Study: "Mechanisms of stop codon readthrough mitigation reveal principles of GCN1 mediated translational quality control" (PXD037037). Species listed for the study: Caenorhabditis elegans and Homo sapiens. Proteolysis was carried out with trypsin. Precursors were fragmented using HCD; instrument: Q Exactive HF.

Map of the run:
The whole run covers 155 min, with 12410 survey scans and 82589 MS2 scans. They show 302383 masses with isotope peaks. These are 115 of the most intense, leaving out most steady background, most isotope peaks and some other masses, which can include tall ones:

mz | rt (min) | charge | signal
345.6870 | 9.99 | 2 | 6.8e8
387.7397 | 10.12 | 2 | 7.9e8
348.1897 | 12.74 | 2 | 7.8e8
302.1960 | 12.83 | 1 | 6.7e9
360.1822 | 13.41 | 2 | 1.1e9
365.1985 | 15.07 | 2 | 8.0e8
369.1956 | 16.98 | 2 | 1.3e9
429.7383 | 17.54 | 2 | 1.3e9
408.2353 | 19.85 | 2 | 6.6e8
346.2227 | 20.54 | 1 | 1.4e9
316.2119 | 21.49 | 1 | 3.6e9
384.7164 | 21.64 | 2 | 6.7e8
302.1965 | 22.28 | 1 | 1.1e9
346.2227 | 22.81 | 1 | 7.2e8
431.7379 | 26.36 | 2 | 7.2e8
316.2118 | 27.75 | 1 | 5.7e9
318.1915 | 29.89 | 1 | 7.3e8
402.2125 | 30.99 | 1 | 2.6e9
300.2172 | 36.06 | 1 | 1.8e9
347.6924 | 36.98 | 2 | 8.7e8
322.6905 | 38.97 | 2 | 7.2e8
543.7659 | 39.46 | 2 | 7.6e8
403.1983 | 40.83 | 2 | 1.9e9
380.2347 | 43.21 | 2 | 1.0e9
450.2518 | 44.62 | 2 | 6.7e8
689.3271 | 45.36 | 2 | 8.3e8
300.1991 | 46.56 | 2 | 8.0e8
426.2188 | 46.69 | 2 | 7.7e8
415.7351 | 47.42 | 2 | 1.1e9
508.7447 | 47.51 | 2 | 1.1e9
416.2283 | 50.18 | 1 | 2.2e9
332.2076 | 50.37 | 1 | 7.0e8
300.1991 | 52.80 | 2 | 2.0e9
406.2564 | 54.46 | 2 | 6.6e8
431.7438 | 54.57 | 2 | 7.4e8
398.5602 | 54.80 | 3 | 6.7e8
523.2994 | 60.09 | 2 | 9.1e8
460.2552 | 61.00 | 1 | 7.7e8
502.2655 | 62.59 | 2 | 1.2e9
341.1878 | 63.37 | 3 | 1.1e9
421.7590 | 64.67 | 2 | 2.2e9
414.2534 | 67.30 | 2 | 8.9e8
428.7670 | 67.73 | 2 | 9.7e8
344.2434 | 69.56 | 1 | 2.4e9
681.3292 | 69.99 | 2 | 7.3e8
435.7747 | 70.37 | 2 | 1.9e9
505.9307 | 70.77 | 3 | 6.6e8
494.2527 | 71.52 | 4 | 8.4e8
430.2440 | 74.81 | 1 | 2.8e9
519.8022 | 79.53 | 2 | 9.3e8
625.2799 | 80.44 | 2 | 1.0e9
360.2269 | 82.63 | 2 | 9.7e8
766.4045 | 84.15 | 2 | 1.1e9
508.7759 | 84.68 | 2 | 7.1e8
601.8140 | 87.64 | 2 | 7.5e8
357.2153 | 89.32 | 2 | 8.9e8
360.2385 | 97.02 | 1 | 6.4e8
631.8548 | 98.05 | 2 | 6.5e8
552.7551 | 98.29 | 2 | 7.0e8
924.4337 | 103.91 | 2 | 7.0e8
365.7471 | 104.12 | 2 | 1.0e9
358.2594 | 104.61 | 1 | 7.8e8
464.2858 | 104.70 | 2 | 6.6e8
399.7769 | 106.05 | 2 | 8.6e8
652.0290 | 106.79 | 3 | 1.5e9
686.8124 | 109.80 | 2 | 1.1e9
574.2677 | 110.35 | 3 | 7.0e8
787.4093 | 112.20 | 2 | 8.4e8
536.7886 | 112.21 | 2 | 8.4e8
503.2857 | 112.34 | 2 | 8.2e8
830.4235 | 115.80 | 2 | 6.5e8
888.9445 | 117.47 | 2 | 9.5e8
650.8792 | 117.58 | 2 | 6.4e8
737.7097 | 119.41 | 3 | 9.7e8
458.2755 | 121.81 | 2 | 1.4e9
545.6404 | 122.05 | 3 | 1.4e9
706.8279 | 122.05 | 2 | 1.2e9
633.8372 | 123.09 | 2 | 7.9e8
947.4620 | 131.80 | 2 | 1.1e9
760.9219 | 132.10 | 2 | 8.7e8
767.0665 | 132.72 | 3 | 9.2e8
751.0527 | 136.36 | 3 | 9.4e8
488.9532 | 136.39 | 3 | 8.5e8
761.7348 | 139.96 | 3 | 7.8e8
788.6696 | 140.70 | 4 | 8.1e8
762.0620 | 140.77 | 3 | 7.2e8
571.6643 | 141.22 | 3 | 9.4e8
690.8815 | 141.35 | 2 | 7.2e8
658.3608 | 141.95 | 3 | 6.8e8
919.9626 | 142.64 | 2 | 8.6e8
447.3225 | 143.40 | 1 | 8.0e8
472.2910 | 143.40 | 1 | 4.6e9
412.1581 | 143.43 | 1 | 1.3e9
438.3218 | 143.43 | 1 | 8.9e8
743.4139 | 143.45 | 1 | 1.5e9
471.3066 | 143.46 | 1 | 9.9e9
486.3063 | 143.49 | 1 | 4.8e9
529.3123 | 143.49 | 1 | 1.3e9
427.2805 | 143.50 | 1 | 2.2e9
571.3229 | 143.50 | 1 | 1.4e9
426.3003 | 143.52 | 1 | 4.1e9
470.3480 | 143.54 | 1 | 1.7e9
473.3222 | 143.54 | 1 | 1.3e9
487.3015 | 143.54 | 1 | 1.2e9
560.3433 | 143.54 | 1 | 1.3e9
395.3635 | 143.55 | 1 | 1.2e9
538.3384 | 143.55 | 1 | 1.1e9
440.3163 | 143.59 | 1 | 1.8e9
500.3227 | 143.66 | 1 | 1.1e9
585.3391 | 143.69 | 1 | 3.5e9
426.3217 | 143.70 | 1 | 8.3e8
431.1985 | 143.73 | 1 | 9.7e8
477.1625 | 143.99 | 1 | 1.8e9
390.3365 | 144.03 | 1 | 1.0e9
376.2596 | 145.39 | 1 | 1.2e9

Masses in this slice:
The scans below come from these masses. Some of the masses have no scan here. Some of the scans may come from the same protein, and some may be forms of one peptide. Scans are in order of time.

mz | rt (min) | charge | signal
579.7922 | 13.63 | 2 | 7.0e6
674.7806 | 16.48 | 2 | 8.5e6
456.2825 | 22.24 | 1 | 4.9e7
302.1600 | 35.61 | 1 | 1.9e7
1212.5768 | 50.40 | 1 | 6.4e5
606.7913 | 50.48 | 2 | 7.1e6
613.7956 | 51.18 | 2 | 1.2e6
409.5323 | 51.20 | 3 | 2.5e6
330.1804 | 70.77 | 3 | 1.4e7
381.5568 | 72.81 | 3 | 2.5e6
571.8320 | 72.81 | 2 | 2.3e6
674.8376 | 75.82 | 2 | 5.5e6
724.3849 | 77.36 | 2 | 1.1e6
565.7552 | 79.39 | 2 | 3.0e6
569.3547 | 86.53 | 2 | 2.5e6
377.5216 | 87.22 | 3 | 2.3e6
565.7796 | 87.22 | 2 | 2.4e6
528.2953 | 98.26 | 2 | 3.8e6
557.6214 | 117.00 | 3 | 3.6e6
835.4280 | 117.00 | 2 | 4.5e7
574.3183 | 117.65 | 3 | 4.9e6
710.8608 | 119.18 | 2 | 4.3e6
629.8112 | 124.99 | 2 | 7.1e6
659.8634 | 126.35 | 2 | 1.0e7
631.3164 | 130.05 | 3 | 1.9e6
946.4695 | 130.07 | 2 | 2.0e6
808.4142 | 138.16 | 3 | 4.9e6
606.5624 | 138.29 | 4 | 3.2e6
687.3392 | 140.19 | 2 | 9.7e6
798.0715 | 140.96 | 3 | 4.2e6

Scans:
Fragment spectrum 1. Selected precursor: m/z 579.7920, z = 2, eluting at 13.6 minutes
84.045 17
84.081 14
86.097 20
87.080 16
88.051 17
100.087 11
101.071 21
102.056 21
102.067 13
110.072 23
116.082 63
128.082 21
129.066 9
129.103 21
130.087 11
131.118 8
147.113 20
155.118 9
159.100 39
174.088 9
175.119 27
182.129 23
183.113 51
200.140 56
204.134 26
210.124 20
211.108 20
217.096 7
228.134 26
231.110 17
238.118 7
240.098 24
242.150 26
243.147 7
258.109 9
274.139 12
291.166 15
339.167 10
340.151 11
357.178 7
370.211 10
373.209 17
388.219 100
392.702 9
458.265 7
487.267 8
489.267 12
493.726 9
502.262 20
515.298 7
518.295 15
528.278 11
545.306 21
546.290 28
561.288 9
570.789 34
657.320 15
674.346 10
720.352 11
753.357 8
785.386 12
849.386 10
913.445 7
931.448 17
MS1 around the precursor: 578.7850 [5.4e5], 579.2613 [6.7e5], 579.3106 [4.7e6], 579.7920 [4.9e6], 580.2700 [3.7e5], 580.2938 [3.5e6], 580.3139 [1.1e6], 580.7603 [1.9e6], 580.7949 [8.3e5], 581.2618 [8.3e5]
Top hit: QVEQQGTPSGK
Posterior probability: 0.99
Source protein: Peptidyl-prolyl cis-trans isomerase E (cyn-13, Q9U2S6)
Peak identities: immonium E-H2O 84.045 | immonium K-NH3 84.081 | a1+ 101.071 | immonium E 102.056 | y1-H2O+ 129.103 | y1-NH3+ 130.087 | y1+ 147.113 | a2+ 200.140 | y2+ 204.134 | b2-H2O+ 210.124 | b2-NH3+ 211.108 | b2+ 228.134 | internal EQ-H2O 240.098 | internal EQ 258.109 | y3-NH3+ 274.139 | y3+ 291.166 | b3-H2O+ 339.167 | b3-NH3+ 340.151 | b3+ 357.178 | y4-H2O+ 370.211 | y4+ 388.219 | y8-H2O++ 392.702 | y5+ 489.267 | y6-H2O+ 528.278 | y6+ 546.290 | precursor-H2O++ 570.789 | y7-NH3+ 657.320 | y7+ 674.346 | b7-H2O+ 753.357 | y8-NH3+ 785.386 | y9-H2O+ 913.445 | y9+ 931.448

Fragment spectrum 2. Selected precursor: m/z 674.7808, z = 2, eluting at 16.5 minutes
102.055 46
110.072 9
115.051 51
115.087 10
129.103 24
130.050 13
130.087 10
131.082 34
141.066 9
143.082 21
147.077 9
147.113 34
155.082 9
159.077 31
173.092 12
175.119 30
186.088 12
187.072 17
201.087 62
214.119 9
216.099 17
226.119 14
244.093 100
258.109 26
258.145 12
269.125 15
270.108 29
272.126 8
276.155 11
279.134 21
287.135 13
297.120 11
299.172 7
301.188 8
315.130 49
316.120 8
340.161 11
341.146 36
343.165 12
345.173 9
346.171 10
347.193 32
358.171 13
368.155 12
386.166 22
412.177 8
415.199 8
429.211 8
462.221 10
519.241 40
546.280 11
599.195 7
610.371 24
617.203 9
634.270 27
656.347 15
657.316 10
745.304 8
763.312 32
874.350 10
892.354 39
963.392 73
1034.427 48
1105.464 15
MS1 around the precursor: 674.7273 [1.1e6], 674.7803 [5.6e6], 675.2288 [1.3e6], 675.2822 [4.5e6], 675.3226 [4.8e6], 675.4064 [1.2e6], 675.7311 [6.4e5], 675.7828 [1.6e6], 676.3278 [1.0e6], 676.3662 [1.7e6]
Top hit: GGEAAAEEDGDAEK
Posterior probability: 0.99
Source protein: Peptidyl-prolyl cis-trans isomerase E (cyn-13, Q9U2S6)
Peak identities: immonium E 102.055 | b2+ 115.051 | internal AA-CO 115.087 | y1-H2O+ 129.103 | y1-NH3+ 130.087 | internal AA 143.082 | y1+ 147.113 | internal GE-CO 159.077 | internal EA-CO 173.092 | internal GE 187.072 | internal EA 201.087 | internal AAA 214.119 | a3+ 216.099 | b3+ 244.093 | internal GEA 258.109 | y2-H2O+ 258.145 | internal EAA 272.126 | y2+ 276.155 | a4+ 287.135 | b4-H2O+ 297.120 | b4+ 315.130 | y3+ 347.193 | a5+ 358.171 | b5-H2O+ 368.155 | b5+ 386.166 | y4+ 462.221 | y5+ 519.241 | y6+ 634.270 | y7-H2O+ 745.304 | y7+ 763.312 | y8-H2O+ 874.350 | y8+ 892.354 | y9+ 963.392 | y10+ 1034.427 | y11+ 1105.464

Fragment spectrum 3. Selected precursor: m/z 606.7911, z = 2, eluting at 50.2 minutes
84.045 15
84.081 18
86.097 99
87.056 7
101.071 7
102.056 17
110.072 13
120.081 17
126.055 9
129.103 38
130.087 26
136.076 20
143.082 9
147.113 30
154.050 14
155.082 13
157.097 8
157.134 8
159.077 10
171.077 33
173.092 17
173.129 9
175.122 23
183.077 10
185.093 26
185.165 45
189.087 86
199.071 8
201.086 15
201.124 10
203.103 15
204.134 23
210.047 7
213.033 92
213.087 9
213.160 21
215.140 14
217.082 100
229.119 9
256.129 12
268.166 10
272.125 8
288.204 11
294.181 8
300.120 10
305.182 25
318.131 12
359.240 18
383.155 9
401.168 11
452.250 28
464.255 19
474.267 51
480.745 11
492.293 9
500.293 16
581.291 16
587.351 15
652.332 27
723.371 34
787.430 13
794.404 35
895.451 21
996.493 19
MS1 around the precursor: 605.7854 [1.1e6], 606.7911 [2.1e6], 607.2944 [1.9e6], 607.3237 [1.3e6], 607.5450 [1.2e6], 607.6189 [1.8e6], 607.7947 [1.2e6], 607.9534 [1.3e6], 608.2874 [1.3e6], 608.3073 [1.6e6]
Top hit: SETTAAAEFTGK
Posterior probability: 0.99
Source protein: Phosphoenolpyruvate carboxykinase [GTP] (pck-1, O44906)
Peak identities: immonium E-H2O 84.045 | immonium K-NH3 84.081 | immonium E 102.056 | immonium F 120.081 | y1-H2O+ 129.103 | y1-NH3+ 130.087 | y1+ 147.113 | a2+ 189.087 | b2-H2O+ 199.071 | y2+ 204.134 | b2+ 217.082 | internal AAE 272.125 | b3-H2O+ 300.120 | y3+ 305.182 | b3+ 318.131 | b4-H2O+ 401.168 | y4+ 452.250 | y5+ 581.291 | y6+ 652.332 | y7+ 723.371 | y8+ 794.404 | y9+ 895.451 | y10+ 996.493

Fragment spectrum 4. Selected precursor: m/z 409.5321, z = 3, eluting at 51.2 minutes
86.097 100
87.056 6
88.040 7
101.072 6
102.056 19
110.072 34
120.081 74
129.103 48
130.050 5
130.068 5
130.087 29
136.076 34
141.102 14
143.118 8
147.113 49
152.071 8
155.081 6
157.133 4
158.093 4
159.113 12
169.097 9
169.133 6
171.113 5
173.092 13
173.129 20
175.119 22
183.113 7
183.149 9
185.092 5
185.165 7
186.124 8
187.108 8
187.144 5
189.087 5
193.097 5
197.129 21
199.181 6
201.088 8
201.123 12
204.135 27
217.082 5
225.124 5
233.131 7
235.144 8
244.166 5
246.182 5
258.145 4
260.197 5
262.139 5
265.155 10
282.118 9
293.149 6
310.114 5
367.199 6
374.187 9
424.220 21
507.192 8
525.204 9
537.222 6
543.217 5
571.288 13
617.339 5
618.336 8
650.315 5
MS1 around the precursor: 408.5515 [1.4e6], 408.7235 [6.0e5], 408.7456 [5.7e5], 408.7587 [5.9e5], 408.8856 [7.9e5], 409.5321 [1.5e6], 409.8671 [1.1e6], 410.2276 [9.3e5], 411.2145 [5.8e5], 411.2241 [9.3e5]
Top hit: SGHSSSIFGYGK
Posterior probability: 0.98
Source protein: alpha-1,2-Mannosidase (mans-1, P90787)
Peak identities: immonium L/I 86.097 | immonium H 110.072 | immonium F 120.081 | y1-H2O+ 129.103 | y1-NH3+ 130.087 | immonium Y 136.076 | y1+ 147.113 | internal SI-CO 173.129 | internal SI-H2O 183.113 | y2-H2O+ 186.124 | y2-NH3+ 187.108 | internal SI 201.123 | y2+ 204.135 | b3+ 282.118 | y3+ 367.199 | y4+ 424.220 | b6-H2O+ 525.204 | b6+ 543.217 | y5+ 571.288

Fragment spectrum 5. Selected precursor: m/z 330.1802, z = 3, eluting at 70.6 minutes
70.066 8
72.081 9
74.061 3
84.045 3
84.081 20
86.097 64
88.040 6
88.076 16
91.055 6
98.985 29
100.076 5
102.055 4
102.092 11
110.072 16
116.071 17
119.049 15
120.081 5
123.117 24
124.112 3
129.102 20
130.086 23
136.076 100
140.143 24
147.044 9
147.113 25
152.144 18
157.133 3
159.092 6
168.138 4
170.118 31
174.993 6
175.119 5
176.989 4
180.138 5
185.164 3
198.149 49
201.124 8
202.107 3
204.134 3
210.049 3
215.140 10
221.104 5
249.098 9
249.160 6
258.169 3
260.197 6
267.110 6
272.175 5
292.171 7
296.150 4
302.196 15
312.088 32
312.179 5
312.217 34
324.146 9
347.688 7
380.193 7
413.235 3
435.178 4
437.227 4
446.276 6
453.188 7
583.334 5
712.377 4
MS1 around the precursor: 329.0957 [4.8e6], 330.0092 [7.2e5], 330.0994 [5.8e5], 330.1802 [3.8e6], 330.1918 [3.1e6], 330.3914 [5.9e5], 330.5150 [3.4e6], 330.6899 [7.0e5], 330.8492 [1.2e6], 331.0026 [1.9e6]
Top hit: YLEHWIK
Posterior probability: 0.99
Source protein: Phosphoenolpyruvate carboxykinase [GTP] (pck-1, O44906)
Peak identities: y1++ 74.061 | immonium E-H2O 84.045 | immonium K-NH3 84.081 | immonium L/I 86.097 | immonium E 102.055 | immonium H 110.072 | y1-H2O+ 129.102 | y1-NH3+ 130.086 | immonium Y 136.076 | y1+ 147.113 | immonium W 159.092 | a2+ 249.160 | y2+ 260.197 | y4++ 292.171 | y5-H2O++ 347.688 | internal LEH 380.193 | y6++ 413.235 | internal EHW-H2O 435.178 | internal HWI 437.227 | y3+ 446.276 | internal EHW 453.188 | y4+ 583.334 | y5+ 712.377

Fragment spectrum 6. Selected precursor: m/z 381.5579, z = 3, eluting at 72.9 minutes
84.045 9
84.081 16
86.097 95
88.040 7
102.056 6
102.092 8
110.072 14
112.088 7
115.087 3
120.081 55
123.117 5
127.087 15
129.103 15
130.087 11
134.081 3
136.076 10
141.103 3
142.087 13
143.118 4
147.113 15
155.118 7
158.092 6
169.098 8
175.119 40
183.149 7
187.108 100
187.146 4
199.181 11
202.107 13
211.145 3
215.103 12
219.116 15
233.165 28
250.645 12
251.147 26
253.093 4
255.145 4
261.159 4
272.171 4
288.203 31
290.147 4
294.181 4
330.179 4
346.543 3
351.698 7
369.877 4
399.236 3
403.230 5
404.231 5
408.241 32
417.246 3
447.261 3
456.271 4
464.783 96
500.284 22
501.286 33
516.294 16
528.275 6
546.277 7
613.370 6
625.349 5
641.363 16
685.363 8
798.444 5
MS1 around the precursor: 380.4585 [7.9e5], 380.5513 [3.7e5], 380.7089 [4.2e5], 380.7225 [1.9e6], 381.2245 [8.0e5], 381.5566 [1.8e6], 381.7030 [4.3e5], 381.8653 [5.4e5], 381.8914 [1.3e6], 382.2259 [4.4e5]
Top hit: DVLIREEIR
Posterior probability: 0.99
Source protein: alpha-1,2-Mannosidase (mans-1, P90787)
Peak identities: immonium E-H2O 84.045 | immonium L/I 86.097 | a1+ 88.040 | immonium E 102.056 | immonium R-NH3 112.088 | y1-NH3+ 158.092 | y1+ 175.119 | a2+ 187.108 | b2+ 215.103 | y2+ 288.203 | y5++ 351.698 | y3-H2O+ 399.236 | y6++ 408.241 | y3+ 417.246 | y7-NH3++ 456.271 | y7++ 464.783 | y4-H2O+ 528.275 | y5-NH3+ 685.363 | y6-NH3+ 798.444

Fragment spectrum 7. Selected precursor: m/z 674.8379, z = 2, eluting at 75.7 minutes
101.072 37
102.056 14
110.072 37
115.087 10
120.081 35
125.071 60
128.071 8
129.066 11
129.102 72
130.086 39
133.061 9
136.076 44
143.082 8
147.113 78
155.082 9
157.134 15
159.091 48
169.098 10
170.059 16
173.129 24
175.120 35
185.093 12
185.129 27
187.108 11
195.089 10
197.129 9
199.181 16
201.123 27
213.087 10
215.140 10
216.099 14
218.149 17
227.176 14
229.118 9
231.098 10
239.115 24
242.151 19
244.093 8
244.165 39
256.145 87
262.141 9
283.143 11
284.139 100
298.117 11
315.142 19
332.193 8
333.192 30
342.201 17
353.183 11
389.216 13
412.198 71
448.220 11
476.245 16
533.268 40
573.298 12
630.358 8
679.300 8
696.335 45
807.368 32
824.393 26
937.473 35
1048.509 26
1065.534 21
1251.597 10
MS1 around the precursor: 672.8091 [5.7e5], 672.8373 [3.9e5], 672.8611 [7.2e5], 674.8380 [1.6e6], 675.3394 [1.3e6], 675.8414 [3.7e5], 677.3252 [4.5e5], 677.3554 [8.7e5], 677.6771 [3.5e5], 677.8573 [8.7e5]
Top hit: PWQIQYGSGNAK
Posterior probability: 0.99
Source protein: Peptidase A1 domain-containing protein (asp-5, O01532)
Peak identities: immonium Q 101.072 | y1-H2O+ 129.102 | y1-NH3+ 130.086 | immonium Y 136.076 | y1+ 147.113 | immonium W 159.091 | y2-NH3+ 201.123 | y2+ 218.149 | internal QI 242.151 | a2+ 256.145 | b2+ 284.139 | y3+ 332.193 | y4+ 389.216 | b3+ 412.198 | y5+ 476.245 | y6+ 533.268 | y7-NH3+ 679.300 | y7+ 696.335 | y8-NH3+ 807.368 | y8+ 824.393 | y9+ 937.473 | y10-NH3+ 1048.509 | y10+ 1065.534

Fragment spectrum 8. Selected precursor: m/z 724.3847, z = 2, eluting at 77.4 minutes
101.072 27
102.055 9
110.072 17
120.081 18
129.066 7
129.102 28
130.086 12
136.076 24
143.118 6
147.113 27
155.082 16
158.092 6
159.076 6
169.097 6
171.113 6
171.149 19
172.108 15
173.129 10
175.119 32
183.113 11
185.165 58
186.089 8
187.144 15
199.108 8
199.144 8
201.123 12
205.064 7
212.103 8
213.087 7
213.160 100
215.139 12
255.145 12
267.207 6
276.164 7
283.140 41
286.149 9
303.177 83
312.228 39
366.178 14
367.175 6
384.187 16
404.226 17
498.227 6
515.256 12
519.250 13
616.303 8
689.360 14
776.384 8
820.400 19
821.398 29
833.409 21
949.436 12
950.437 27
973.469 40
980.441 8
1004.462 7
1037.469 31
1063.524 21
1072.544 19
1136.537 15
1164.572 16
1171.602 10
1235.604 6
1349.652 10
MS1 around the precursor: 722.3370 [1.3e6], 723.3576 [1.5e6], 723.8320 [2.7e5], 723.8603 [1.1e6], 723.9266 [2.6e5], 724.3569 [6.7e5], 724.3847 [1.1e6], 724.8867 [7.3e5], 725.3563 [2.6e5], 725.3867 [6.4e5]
Top hit: VIVVGM[Oxidation]GSGLDQTR
Posterior probability: 0.99
Source protein: CUB domain-containing protein (CELE_R10H10.3, Q21916)
Peak identities: immonium Q 101.072 | y1-NH3+ 158.092 | y1+ 175.119 | a2+ 185.165 | b2+ 213.160 | y2+ 276.164 | b3+ 312.228 | y3+ 404.226 | y4+ 519.250 | y6+ 689.360 | y7+ 776.384 | y8+ 833.409 | y10-CH4SO+ 973.469 | y9+ 980.441 | y10+ 1037.469 | y11-CH4SO+ 1072.544 | y11+ 1136.537 | y12-CH4SO+ 1171.602 | y12+ 1235.604

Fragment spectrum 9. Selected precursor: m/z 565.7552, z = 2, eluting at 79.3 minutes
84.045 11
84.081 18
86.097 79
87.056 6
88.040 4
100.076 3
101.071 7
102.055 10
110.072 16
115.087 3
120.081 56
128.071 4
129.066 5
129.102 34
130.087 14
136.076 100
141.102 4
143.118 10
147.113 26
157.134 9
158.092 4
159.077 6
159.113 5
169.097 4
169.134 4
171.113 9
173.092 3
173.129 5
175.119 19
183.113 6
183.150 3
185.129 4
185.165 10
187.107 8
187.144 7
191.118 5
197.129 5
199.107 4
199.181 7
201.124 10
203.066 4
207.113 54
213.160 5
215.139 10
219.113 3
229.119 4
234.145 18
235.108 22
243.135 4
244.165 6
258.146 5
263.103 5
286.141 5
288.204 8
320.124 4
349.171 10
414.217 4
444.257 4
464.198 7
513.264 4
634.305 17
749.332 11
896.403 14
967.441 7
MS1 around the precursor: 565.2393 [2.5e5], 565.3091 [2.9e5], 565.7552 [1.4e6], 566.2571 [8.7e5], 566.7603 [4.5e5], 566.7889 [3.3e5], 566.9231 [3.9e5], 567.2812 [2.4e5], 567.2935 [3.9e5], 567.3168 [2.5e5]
Top hit: YAFDGLDDSK
Posterior probability: 0.99
Source protein: CUB domain-containing protein (CELE_R10H10.3, Q21916)
Peak identities: immonium K-NH3 84.081 | immonium L/I 86.097 | immonium D 88.040 | immonium F 120.081 | y1-H2O+ 129.102 | y1-NH3+ 130.087 | immonium Y 136.076 | internal GL-CO 143.118 | y1+ 147.113 | internal GL 171.113 | internal AF-CO 191.118 | internal LD-CO 201.124 | internal DS 203.066 | a2+ 207.113 | internal AF 219.113 | internal LD 229.119 | y2+ 234.145 | b2+ 235.108 | internal FD 263.103 | internal DGL 286.141 | internal FDG 320.124 | y3+ 349.171 | y4+ 464.198 | y6+ 634.305 | y7+ 749.332 | y8+ 896.403 | y9+ 967.441

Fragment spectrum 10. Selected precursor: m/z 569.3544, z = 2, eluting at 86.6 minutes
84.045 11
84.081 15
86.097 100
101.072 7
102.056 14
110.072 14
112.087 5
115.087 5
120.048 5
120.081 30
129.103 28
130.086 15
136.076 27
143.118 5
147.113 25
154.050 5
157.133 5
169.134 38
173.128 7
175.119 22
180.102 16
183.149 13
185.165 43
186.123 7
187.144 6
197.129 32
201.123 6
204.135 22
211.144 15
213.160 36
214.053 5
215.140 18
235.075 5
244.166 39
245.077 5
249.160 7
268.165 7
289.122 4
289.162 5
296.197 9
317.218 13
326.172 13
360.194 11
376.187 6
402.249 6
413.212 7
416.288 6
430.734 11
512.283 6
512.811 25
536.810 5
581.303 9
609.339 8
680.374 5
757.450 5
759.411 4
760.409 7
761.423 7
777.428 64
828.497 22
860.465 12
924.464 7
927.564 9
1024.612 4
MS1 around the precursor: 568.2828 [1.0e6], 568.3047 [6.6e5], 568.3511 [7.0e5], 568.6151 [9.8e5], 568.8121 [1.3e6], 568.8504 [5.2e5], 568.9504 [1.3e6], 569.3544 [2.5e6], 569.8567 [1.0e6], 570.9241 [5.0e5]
Top hit: IPVAQNVVIGK
Posterior probability: 0.99
Source protein: Peptidase A1 domain-containing protein (CELE_F13B6.1, O44481)
Peak identities: immonium Q-NH3 84.045 | immonium K-NH3 84.081 | immonium L/I 86.097 | immonium Q 101.072 | y1-H2O+ 129.103 | y1-NH3+ 130.086 | y1+ 147.113 | a2+ 183.149 | y2-H2O+ 186.123 | y2+ 204.135 | b2+ 211.144 | internal PVA 268.165 | y3+ 317.218 | internal VAQN 413.212 | y4+ 416.288 | y10++ 512.811 | internal PVAQNV 609.339 | y7+ 757.450 | y8+ 828.497 | y9+ 927.564 | y10+ 1024.612

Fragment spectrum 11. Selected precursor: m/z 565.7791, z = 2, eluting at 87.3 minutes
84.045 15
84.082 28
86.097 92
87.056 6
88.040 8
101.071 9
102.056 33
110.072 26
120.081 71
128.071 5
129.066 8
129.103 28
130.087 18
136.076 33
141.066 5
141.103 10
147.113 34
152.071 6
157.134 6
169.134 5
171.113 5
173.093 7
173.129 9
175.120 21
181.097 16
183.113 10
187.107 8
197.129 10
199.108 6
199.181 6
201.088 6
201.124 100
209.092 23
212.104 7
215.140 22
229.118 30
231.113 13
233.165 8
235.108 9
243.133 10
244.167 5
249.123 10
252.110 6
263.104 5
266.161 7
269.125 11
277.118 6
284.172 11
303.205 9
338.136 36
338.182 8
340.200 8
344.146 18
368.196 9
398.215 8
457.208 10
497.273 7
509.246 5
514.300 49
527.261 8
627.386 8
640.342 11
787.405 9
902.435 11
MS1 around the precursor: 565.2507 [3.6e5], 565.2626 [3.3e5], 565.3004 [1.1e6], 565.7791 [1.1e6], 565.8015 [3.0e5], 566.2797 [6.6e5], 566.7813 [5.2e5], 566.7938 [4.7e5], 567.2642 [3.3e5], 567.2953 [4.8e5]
Top hit: DLDFLENHK
Posterior probability: 0.99
Source protein: PIPK domain-containing protein (ppk-1, O01759)
Peak identities: immonium E-H2O 84.045 | immonium K-NH3 84.082 | immonium L/I 86.097 | immonium N 87.056 | a1+ 88.040 | immonium E 102.056 | immonium H 110.072 | immonium F 120.081 | y1-H2O+ 129.103 | y1-NH3+ 130.087 | y1+ 147.113 | a2+ 201.124 | internal LE-CO 215.140 | b2+ 229.118 | internal DF-CO 235.108 | internal LE 243.133 | internal NH 252.110 | internal DF 263.104 | y2-H2O+ 266.161 | y2+ 284.172 | b3+ 344.146 | y3+ 398.215 | y4-H2O+ 509.246 | y4+ 527.261 | y5+ 640.342 | y6+ 787.405 | y7+ 902.435

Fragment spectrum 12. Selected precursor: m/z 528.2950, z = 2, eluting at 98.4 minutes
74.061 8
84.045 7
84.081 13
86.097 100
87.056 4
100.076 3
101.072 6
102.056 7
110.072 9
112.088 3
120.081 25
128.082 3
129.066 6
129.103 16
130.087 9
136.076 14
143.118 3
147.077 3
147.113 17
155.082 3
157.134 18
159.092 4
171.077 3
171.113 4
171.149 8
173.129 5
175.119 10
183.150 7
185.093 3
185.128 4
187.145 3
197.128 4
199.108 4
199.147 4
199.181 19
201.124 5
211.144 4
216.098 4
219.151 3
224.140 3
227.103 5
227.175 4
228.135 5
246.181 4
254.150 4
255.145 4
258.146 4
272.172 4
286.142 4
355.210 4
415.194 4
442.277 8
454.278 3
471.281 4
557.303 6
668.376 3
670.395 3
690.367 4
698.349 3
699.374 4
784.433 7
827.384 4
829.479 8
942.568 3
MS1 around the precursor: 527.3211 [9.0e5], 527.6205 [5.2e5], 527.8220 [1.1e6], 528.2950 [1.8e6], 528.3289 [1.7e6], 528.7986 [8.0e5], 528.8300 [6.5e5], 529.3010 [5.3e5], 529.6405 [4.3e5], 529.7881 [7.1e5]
Top hit: GTINLDGLPR
Posterior probability: 0.60
Source protein: Phosphoenolpyruvate carboxykinase [GTP] (pck-1, O44906), if the peptide is right
Peak identities: immonium T 74.061 | immonium L/I 86.097 | immonium N 87.056 | immonium R-NH3 112.088 | y1+ 175.119 | b3-H2O+ 254.150 | y2-NH3+ 255.145 | y2+ 272.172 | internal LDG 286.142 | y4+ 442.277 | y5+ 557.303 | y6+ 670.395 | b8+ 784.433

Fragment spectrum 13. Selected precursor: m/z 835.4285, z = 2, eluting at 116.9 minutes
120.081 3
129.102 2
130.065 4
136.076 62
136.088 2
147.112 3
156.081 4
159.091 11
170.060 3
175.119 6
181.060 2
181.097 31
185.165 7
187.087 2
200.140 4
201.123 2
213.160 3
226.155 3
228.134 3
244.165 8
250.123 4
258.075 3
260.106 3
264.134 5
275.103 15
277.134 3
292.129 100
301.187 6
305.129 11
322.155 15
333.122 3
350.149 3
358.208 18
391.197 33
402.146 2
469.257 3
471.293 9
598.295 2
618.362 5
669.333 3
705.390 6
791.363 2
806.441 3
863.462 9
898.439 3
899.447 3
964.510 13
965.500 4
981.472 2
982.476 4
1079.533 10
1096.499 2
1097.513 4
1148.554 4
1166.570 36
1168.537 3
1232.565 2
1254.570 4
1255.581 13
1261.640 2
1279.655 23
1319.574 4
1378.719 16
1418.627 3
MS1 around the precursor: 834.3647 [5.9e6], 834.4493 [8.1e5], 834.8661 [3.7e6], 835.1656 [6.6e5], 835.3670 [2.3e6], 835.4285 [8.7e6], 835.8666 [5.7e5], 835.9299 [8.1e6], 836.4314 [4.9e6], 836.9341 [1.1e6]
Top hit: YQVISDTGTSFLGGPK
Posterior probability: 0.99
Source protein: Peptidase A1 domain-containing protein (asp-5, O01532)
Peak identities: immonium F 120.081 | y1-H2O+ 129.102 | immonium Y 136.076 | y1+ 147.112 | internal VI-CO 185.165 | internal QV-CO 200.140 | internal IS 201.123 | internal VI 213.160 | y2-H2O+ 226.155 | internal QV 228.134 | y2+ 244.165 | a2+ 264.134 | b2-NH3+ 275.103 | b2+ 292.129 | y3+ 301.187 | y4+ 358.208 | b3+ 391.197 | y5+ 471.293 | y6+ 618.362 | y7+ 705.390 | y8+ 806.441 | y9+ 863.462 | y10+ 964.510 | y11+ 1079.533 | y12-H2O+ 1148.554 | y12+ 1166.570 | y13-H2O+ 1261.640 | y13+ 1279.655 | y14+ 1378.719
Probably co-isolated: WYSADM[Oxidation]TQAEFFR/2 at m/z 834.36, with y1+ 175.119 | b2+ 350.149 | y3+ 469.257 | y4+ 598.295 | y5+ 669.333 | y7+ 898.439

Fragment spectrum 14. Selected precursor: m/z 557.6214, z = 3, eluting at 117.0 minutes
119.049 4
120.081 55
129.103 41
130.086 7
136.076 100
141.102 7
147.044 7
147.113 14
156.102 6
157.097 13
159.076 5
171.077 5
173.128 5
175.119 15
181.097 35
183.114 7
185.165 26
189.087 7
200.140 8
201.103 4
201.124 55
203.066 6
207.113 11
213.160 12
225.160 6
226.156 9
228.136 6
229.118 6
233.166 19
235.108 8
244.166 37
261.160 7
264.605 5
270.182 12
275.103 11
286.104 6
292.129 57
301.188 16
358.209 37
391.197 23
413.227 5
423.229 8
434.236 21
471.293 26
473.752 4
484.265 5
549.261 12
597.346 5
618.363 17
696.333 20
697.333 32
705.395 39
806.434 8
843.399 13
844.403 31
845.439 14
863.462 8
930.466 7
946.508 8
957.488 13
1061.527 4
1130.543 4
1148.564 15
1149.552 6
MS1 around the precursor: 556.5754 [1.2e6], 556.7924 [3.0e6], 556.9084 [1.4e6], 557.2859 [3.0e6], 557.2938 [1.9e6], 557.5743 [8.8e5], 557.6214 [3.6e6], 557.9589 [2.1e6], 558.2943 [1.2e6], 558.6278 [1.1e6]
Top hit: YQVISDTGTSFLGGPK isolated at M+1
Posterior probability: 0.99
Source protein: Peptidase A1 domain-containing protein (asp-5, O01532)
Peak identities: immonium F 120.081 | y1-H2O+ 129.103 | y1-NH3+ 130.086 | immonium Y 136.076 | y1+ 147.113 | internal TG 159.076 | internal TS-H2O 171.077 | internal IS-CO 173.128 | internal IS-H2O 183.114 | internal VI-CO 185.165 | internal TS 189.087 | internal QV-CO 200.140 | internal IS 201.124 | internal SD 203.066 | internal SF-CO 207.113 | internal VI 213.160 | y2-H2O+ 226.156 | internal QV 228.136 | internal FL-CO 233.166 | internal SF 235.108 | y2+ 244.166 | internal FL 261.160 | b2-NH3+ 275.103 | b2+ 292.129 | y3+ 301.188 | y4+ 358.209 | b3+ 391.197 | y9-H2O++ 423.229 | y5+ 471.293 | y10-H2O++ 473.752 | y6+ 618.363 | y7+ 705.395 | y9+ 863.462 | y10-H2O+ 946.508 | y11-H2O+ 1061.527 | y12-H2O+ 1148.564 | y12-NH3+ 1149.552

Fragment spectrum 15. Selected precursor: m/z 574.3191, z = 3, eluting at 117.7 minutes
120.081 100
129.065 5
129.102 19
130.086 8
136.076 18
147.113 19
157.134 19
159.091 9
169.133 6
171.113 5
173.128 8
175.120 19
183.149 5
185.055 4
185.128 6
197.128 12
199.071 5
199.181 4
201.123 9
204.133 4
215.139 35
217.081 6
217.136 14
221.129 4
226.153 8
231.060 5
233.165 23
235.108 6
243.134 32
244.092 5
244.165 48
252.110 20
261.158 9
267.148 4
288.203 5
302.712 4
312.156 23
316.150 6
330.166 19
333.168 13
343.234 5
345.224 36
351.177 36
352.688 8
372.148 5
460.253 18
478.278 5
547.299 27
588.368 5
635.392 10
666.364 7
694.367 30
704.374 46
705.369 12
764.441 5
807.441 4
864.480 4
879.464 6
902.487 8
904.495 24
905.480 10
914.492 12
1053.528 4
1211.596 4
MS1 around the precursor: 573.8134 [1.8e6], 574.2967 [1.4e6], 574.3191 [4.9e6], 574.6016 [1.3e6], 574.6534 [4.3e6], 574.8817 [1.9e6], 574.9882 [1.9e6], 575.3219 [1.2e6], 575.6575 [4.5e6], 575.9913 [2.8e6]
Top hit: HNVPVFIGAQDSLVPK
Posterior probability: 0.99
Source protein: Inosine/uridine-preferring nucleoside hydrolase domain-containing protein (CELE_F13H8.3, Q19431)
Peak identities: immonium F 120.081 | y1-H2O+ 129.102 | y1-NH3+ 130.086 | y1+ 147.113 | y2-H2O+ 226.153 | y2+ 244.165 | b2+ 252.110 | internal DSL 316.150 | b3-H2O+ 333.168 | y3+ 343.234 | b3+ 351.177 | b5+ 547.299 | b6+ 694.367 | b7+ 807.441 | b8+ 864.480 | y9+ 914.492

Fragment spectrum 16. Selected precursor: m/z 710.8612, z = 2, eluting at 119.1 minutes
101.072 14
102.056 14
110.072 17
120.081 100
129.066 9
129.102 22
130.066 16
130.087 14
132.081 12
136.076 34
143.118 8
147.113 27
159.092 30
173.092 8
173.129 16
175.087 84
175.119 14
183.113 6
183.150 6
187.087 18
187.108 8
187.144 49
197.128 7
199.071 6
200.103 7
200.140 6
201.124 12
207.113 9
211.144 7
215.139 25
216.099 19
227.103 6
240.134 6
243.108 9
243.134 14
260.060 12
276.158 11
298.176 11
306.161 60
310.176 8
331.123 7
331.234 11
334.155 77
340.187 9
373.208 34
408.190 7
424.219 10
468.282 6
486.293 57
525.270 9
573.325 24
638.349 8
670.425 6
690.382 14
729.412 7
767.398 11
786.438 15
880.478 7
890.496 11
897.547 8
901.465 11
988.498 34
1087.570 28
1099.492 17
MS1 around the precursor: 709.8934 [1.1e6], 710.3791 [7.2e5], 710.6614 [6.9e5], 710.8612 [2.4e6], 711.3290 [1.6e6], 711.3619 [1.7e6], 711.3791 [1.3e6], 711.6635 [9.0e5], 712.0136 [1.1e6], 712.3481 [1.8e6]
Top hit: FWVSDGGVSPLEK
Posterior probability: 0.99
Source protein: PA14 domain-containing protein (CELE_F13B6.3, O44483)
Peak identities: immonium E 102.056 | immonium F 120.081 | y1-H2O+ 129.102 | y1-NH3+ 130.087 | y1+ 147.113 | immonium W 159.092 | internal PL-CO 183.150 | internal VS 187.108 | internal PL 211.144 | internal LE-CO 215.139 | internal LE 243.134 | y2+ 276.158 | internal SPL 298.176 | a2+ 306.161 | b2+ 334.155 | internal PLE 340.187 | y4-H2O+ 468.282 | y4+ 486.293 | y5+ 573.325 | y7+ 729.412 | y8+ 786.438 | y9+ 901.465 | y10+ 988.498 | y11+ 1087.570

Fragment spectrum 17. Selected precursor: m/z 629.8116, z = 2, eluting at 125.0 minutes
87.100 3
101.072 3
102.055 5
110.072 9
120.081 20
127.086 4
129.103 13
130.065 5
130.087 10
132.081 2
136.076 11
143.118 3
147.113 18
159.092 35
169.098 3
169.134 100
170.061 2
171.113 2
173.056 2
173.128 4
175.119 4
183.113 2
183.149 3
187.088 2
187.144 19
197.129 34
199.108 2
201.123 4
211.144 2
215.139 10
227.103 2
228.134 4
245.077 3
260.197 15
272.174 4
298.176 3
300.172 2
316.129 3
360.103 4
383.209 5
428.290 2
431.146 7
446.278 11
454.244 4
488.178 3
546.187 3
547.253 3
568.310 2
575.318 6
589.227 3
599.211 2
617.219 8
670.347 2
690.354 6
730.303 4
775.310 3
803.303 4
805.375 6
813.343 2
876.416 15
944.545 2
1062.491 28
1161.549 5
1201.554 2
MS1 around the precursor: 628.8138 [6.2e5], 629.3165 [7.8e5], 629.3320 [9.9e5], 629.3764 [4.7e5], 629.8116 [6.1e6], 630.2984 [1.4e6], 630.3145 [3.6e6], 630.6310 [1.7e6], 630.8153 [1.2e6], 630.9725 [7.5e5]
Top hit: PVWADDEWLK
Posterior probability: 0.99
Source protein: Peptidyl-prolyl cis-trans isomerase E (cyn-13, Q9U2S6)
Peak identities: immonium E 102.055 | y1-H2O+ 129.103 | y1-NH3+ 130.087 | y1+ 147.113 | immonium W 159.092 | a2+ 169.134 | b2+ 197.129 | internal DE 245.077 | y2+ 260.197 | internal WL-CO 272.174 | internal WL 300.172 | internal EW 316.129 | internal DDE 360.103 | b3+ 383.209 | y3+ 446.278 | b4+ 454.244 | internal WADD 488.178 | internal DDEW 546.187 | y4+ 575.318 | y5+ 690.354 | y6+ 805.375 | b7+ 813.343 | y7+ 876.416 | y8+ 1062.491

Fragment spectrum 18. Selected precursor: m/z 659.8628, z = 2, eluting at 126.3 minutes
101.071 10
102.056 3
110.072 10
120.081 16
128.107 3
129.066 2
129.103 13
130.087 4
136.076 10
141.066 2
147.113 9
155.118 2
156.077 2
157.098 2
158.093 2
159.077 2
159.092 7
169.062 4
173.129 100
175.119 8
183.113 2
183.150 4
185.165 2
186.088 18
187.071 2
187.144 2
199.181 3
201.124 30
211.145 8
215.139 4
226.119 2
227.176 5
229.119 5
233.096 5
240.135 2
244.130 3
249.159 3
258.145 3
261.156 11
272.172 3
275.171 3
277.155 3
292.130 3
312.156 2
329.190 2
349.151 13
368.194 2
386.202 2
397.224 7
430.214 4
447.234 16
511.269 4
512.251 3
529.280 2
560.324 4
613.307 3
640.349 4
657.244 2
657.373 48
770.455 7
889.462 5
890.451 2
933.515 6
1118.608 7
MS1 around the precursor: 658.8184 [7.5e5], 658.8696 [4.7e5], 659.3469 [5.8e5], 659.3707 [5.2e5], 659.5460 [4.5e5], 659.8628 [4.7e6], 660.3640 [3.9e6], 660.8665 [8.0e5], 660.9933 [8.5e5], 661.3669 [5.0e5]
Top hit: TVGQYIPLWNK
Posterior probability: 0.99
Source protein: Cytochrome b-c1 complex subunit 10 (ucr-11, Q8MXI1)
Peak identities: immonium Q 101.071 | y1-H2O+ 129.103 | y1-NH3+ 130.087 | immonium Y 136.076 | y1+ 147.113 | internal VG 157.098 | internal GQ-CO 158.093 | immonium W 159.092 | a2+ 173.129 | b2-H2O+ 183.113 | internal IP-CO 183.150 | internal GQ 186.088 | b2+ 201.124 | internal IP 211.145 | b3-H2O+ 240.135 | y2-NH3+ 244.130 | internal YI-CO 249.159 | b3+ 258.145 | y2+ 261.156 | internal YI 277.155 | internal QY 292.130 | y5++ 329.190 | internal GQY 349.151 | b4-H2O+ 368.194 | b4+ 386.202 | internal PLW 397.224 | y3-NH3+ 430.214 | y3+ 447.234 | internal PLWN 511.269 | y4+ 560.324 | y5-NH3+ 640.349 | y5+ 657.373 | y6+ 770.455 | y7+ 933.515 | y9+ 1118.608

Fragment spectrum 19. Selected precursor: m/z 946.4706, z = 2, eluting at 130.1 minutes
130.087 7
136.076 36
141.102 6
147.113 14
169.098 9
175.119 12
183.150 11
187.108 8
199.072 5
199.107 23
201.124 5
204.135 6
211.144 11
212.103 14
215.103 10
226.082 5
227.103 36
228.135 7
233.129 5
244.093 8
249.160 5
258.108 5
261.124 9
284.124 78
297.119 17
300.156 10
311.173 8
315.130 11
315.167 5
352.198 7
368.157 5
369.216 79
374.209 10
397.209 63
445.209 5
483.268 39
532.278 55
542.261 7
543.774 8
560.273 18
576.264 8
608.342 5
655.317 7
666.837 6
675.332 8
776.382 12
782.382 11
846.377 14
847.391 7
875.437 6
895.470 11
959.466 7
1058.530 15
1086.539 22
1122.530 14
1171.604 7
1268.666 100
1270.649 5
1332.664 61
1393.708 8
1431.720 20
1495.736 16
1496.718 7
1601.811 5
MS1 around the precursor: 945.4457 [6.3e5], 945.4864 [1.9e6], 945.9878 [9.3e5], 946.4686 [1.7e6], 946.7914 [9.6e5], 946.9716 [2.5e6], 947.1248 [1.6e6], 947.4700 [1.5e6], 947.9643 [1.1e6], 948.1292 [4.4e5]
Top hit: PEGLYPIYITM[Oxidation]DNPPR
Posterior probability: 0.99
Source protein: alpha-1,2-Mannosidase (mans-1, P90787)
Peak identities: immonium Y 136.076 | y1+ 175.119 | internal PI-CO 183.150 | a2+ 199.107 | internal PI 211.144 | internal NP 212.103 | b2+ 227.103 | internal YP-CO 233.129 | internal YP 261.124 | b3+ 284.124 | internal EGL 300.156 | y3-NH3+ 352.198 | a4+ 369.216 | internal LYP 374.209 | b4+ 397.209 | y4+ 483.268 | a5+ 532.278 | b5-H2O+ 542.261 | b5+ 560.273 | y11++ 666.837 | y7-CH4SO+ 782.382 | y7+ 846.377 | y8-CH4SO+ 895.470 | y8+ 959.466 | y9-CH4SO+ 1058.530 | y9+ 1122.530 | y11-CH4SO+ 1268.666 | y11+ 1332.664 | y12-CH4SO+ 1431.720 | y12+ 1495.736

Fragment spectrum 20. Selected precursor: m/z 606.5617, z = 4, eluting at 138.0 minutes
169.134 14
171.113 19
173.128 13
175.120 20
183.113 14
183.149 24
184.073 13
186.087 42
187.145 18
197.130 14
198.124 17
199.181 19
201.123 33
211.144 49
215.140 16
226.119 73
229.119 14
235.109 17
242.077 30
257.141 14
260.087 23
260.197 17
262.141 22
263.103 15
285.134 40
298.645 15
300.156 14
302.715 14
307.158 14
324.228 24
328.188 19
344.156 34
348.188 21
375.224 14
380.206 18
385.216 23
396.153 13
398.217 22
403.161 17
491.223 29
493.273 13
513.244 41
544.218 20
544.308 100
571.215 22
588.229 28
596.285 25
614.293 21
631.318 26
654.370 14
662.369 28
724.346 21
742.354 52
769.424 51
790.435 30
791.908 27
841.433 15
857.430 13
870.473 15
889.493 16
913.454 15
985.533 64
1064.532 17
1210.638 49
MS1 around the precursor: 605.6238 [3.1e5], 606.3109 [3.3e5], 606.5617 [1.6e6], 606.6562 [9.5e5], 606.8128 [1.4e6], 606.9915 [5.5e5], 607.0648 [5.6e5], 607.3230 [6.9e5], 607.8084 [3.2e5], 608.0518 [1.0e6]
Top hit: HFLDTQVGSDLPQPIRDELDK
Posterior probability: 0.99
Source protein: Phosphoenolpyruvate carboxykinase [GTP] (pck-1, O44906)
Peak identities: internal GSD-H2O 242.077 | a2+ 257.141 | internal GSD 260.087 | y2+ 262.141 | b2+ 285.134 | b5-H2O++ 298.645 | y3+ 375.224 | b3-H2O+ 380.206 | b3+ 398.217 | y8++ 493.273 | b4+ 513.244 | b5-H2O+ 596.285 | b5+ 614.293 | y11++ 662.369 | b6-H2O+ 724.346 | b6+ 742.354 | y14++ 791.908 | y7-H2O+ 870.473 | y8+ 985.533 | y10+ 1210.638

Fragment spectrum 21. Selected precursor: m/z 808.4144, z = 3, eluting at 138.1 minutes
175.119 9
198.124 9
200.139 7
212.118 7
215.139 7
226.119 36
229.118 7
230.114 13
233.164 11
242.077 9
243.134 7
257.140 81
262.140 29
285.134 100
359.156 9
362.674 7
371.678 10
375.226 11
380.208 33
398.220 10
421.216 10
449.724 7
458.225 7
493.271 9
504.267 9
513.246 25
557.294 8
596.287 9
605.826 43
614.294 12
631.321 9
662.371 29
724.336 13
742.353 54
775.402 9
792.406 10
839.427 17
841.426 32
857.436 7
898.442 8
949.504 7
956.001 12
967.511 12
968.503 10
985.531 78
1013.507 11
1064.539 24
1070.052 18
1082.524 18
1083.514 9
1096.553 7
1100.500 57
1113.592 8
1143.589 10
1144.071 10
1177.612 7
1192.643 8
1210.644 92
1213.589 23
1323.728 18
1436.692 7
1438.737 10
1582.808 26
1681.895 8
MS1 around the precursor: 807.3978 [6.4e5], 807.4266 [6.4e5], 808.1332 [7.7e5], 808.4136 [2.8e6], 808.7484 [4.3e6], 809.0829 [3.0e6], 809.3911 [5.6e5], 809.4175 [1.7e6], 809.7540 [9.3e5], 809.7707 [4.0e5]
Same neutral mass as scan 20, at another charge and at about the same time. The peaks in common include that scan's b5+, b6+, y2+, y3+, y8+, y8++, y10+ and y11++.
Top hit: HFLDTQVGSDLPQPIRDELDK
Posterior probability: 0.99
Source protein: Phosphoenolpyruvate carboxykinase [GTP] (pck-1, O44906)
Peak identities: internal PQ-CO 198.124 | internal EL-CO 215.139 | internal PQ 226.119 | internal LD 229.118 | internal TQ 230.114 | internal EL 243.134 | a2+ 257.140 | y2+ 262.140 | b2+ 285.134 | internal VGSD 359.156 | b6-H2O++ 362.674 | b6++ 371.678 | y3+ 375.226 | b3-H2O+ 380.208 | b3+ 398.220 | b7++ 421.216 | b8++ 449.724 | internal LDTQ 458.225 | y8++ 493.271 | y4+ 504.267 | b4+ 513.246 | y9++ 557.294 | b5-H2O+ 596.287 | y10++ 605.826 | b5+ 614.294 | y11++ 662.371 | b6-H2O+ 724.336 | b6+ 742.353 | y6+ 775.402 | b7+ 841.426 | b8+ 898.442 | y17++ 956.001 | y8-H2O+ 967.511 | y8-NH3+ 968.503 | y8+ 985.531 | y18++ 1013.507 | y19++ 1070.052 | y9-NH3+ 1096.553 | b10+ 1100.500 | y9+ 1113.592 | y20++ 1143.589 | y10-H2O+ 1192.643 | y10+ 1210.644 | b11+ 1213.589 | y11+ 1323.728 | y14+ 1582.808 | y15+ 1681.895

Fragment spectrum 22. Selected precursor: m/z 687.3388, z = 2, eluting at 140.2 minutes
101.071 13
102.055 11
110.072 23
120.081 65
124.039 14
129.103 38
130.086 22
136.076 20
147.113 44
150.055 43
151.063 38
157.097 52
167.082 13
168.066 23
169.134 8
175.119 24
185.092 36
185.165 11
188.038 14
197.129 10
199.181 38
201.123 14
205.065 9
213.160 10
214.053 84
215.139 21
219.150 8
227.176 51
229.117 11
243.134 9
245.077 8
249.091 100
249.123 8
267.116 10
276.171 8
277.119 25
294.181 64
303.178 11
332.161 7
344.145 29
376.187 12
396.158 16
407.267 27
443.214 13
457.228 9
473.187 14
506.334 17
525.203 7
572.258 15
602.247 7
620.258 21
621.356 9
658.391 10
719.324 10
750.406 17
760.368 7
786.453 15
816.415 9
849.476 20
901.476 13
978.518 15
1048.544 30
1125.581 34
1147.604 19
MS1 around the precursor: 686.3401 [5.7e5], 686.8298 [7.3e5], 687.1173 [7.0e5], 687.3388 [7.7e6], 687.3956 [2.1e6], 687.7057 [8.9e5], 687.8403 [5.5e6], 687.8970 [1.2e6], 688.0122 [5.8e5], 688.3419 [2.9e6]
Top hit: TM[Oxidation]FEVEDVIFK
Posterior probability: 0.99
Source protein: Uncharacterized protein (CELE_F47B8.2, Q20525)
Peak identities: immonium E 102.055 | immonium F 120.081 | y1-H2O+ 129.103 | y1-NH3+ 130.086 | y1+ 147.113 | b2-CH4SO+ 185.092 | b2+ 249.091 | y2-H2O+ 276.171 | y2+ 294.181 | b3-CH4SO+ 332.161 | internal VED 344.145 | internal FEV 376.187 | b3+ 396.158 | y3+ 407.267 | internal VEDV 443.214 | internal EDVI 457.228 | internal EVED 473.187 | y4+ 506.334 | b4+ 525.203 | y5+ 621.356 | y6+ 750.406 | y7+ 849.476 | y8+ 978.518 | y9+ 1125.581

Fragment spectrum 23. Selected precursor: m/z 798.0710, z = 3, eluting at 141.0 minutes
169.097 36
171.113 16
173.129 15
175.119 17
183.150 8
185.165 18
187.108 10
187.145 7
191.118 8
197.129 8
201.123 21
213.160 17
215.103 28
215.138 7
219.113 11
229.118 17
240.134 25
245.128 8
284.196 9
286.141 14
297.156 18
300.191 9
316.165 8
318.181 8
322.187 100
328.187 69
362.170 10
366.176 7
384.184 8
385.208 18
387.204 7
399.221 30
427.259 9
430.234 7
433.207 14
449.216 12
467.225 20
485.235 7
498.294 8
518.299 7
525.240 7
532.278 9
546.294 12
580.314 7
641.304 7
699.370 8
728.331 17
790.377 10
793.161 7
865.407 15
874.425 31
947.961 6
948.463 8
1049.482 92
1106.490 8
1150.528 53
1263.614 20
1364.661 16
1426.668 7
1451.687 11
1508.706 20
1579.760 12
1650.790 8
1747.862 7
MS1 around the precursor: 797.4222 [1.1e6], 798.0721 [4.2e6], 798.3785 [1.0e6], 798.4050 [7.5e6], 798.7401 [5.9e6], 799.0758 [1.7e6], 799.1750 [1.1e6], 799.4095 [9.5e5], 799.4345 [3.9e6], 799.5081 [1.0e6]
Top hit: VDIVAFPAAGSTITPSHSFGDFR
Posterior probability: 0.99
Source protein: PIPK domain-containing protein (ppk-1, O01759)
Peak identities: internal PA 169.097 | internal VA 171.113 | y1+ 175.119 | internal IV-CO 185.165 | a2+ 187.108 | internal TI-CO 187.145 | internal TI-H2O 197.129 | internal DI-CO 201.123 | internal IV 213.160 | b2+ 215.103 | internal TI 215.138 | y3++ 219.113 | internal DI 229.118 | internal PAA 240.134 | internal FP 245.128 | internal IVA 284.196 | internal TPS 286.141 | internal PAAG 297.156 | a3+ 300.191 | internal AFP 316.165 | internal VAF 318.181 | y2+ 322.187 | b3+ 328.187 | internal AFPA 387.204 | b4+ 427.259 | y7++ 433.207 | internal PAAGST 485.235 | b5+ 498.294 | y9++ 525.240 | y5+ 641.304 | y6+ 728.331 | y15++ 790.377 | y7+ 865.407 | y17++ 874.425 | y18++ 947.961 | y18++ isotope 948.463 | y9+ 1049.482 | y10+ 1150.528 | y11+ 1263.614 | y12+ 1364.661 | y13+ 1451.687 | y14+ 1508.706 | y15+ 1579.760 | y16+ 1650.790 | y17+ 1747.862

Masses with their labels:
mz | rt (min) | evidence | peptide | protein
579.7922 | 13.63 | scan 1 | QVEQQGTPSGK | cyn-13
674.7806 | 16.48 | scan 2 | GGEAAAEEDGDAEK | cyn-13
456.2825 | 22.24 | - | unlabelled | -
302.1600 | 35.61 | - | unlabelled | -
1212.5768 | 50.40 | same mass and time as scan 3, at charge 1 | SETTAAAEFTGK | pck-1
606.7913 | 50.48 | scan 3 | SETTAAAEFTGK | pck-1
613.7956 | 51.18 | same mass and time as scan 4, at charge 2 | SGHSSSIFGYGK | mans-1
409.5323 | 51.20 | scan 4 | SGHSSSIFGYGK | mans-1
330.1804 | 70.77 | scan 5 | YLEHWIK | pck-1
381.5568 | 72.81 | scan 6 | DVLIREEIR | mans-1
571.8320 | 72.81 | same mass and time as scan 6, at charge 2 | DVLIREEIR | mans-1
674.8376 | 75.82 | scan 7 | PWQIQYGSGNAK | asp-5
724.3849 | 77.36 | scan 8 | VIVVGM[Oxidation]GSGLDQTR | CUB domain-containing protein (Q21916)
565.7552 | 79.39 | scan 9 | YAFDGLDDSK | CUB domain-containing protein (Q21916)
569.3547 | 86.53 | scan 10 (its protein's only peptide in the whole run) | IPVAQNVVIGK | Peptidase A1 domain-containing protein (O44481) (rests on one peptide)
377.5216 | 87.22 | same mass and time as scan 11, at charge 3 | DLDFLENHK | ppk-1
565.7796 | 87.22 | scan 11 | DLDFLENHK | ppk-1
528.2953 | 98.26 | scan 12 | GTINLDGLPR (uncertain) | pck-1, if the peptide is right
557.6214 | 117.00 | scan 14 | YQVISDTGTSFLGGPK isolated at M+1 | asp-5
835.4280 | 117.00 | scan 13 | YQVISDTGTSFLGGPK | asp-5
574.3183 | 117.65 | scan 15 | HNVPVFIGAQDSLVPK | Inosine/uridine-preferring nucleoside hydrolase domain-containing protein (Q19431)
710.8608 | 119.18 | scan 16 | FWVSDGGVSPLEK | PA14 domain-containing protein (O44483)
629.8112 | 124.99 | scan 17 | PVWADDEWLK | cyn-13
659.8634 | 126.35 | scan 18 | TVGQYIPLWNK | ucr-11
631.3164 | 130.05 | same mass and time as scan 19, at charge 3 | PEGLYPIYITM[Oxidation]DNPPR | mans-1
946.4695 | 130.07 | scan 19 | PEGLYPIYITM[Oxidation]DNPPR | mans-1
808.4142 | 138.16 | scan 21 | HFLDTQVGSDLPQPIRDELDK | pck-1
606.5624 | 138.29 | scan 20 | HFLDTQVGSDLPQPIRDELDK | pck-1
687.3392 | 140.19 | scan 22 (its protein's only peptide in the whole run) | TM[Oxidation]FEVEDVIFK | Uncharacterized protein (Q20525) (rests on one peptide)
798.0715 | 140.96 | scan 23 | VDIVAFPAAGSTITPSHSFGDFR | ppk-1

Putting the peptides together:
- Scans 1, 2 and 17: 3 peptides of Peptidyl-prolyl cis-trans isomerase E (cyn-13, Q9U2S6). These scans cover residues 99-108, 113-126 and 276-286 of its 331 residues.
- Scans 3, 5, 20 and 21: 3 peptides of Phosphoenolpyruvate carboxykinase [GTP] (pck-1, O44906). These scans cover residues 490-501, 521-527 and 623-643 of its 651 residues. Scan 12 may belong here too.
- Scans 4, 6 and 19: 3 peptides of alpha-1,2-Mannosidase (mans-1, P90787). These scans cover residues 48-56, 120-131 and 281-296 of its 540 residues.
- Scans 7, 13 and 14: 2 peptides of Peptidase A1 domain-containing protein (asp-5, O01532). These scans cover residues 128-139 and 274-289 of its 393 residues.
- Scans 8 and 9: 2 peptides of CUB domain-containing protein (CELE_R10H10.3, Q21916). These scans cover residues 257-266 and 310-323 of its 364 residues.
- Scans 11 and 23: 2 peptides of PIPK domain-containing protein (ppk-1, O01759). These scans cover residues 119-141 and 286-294 of its 611 residues.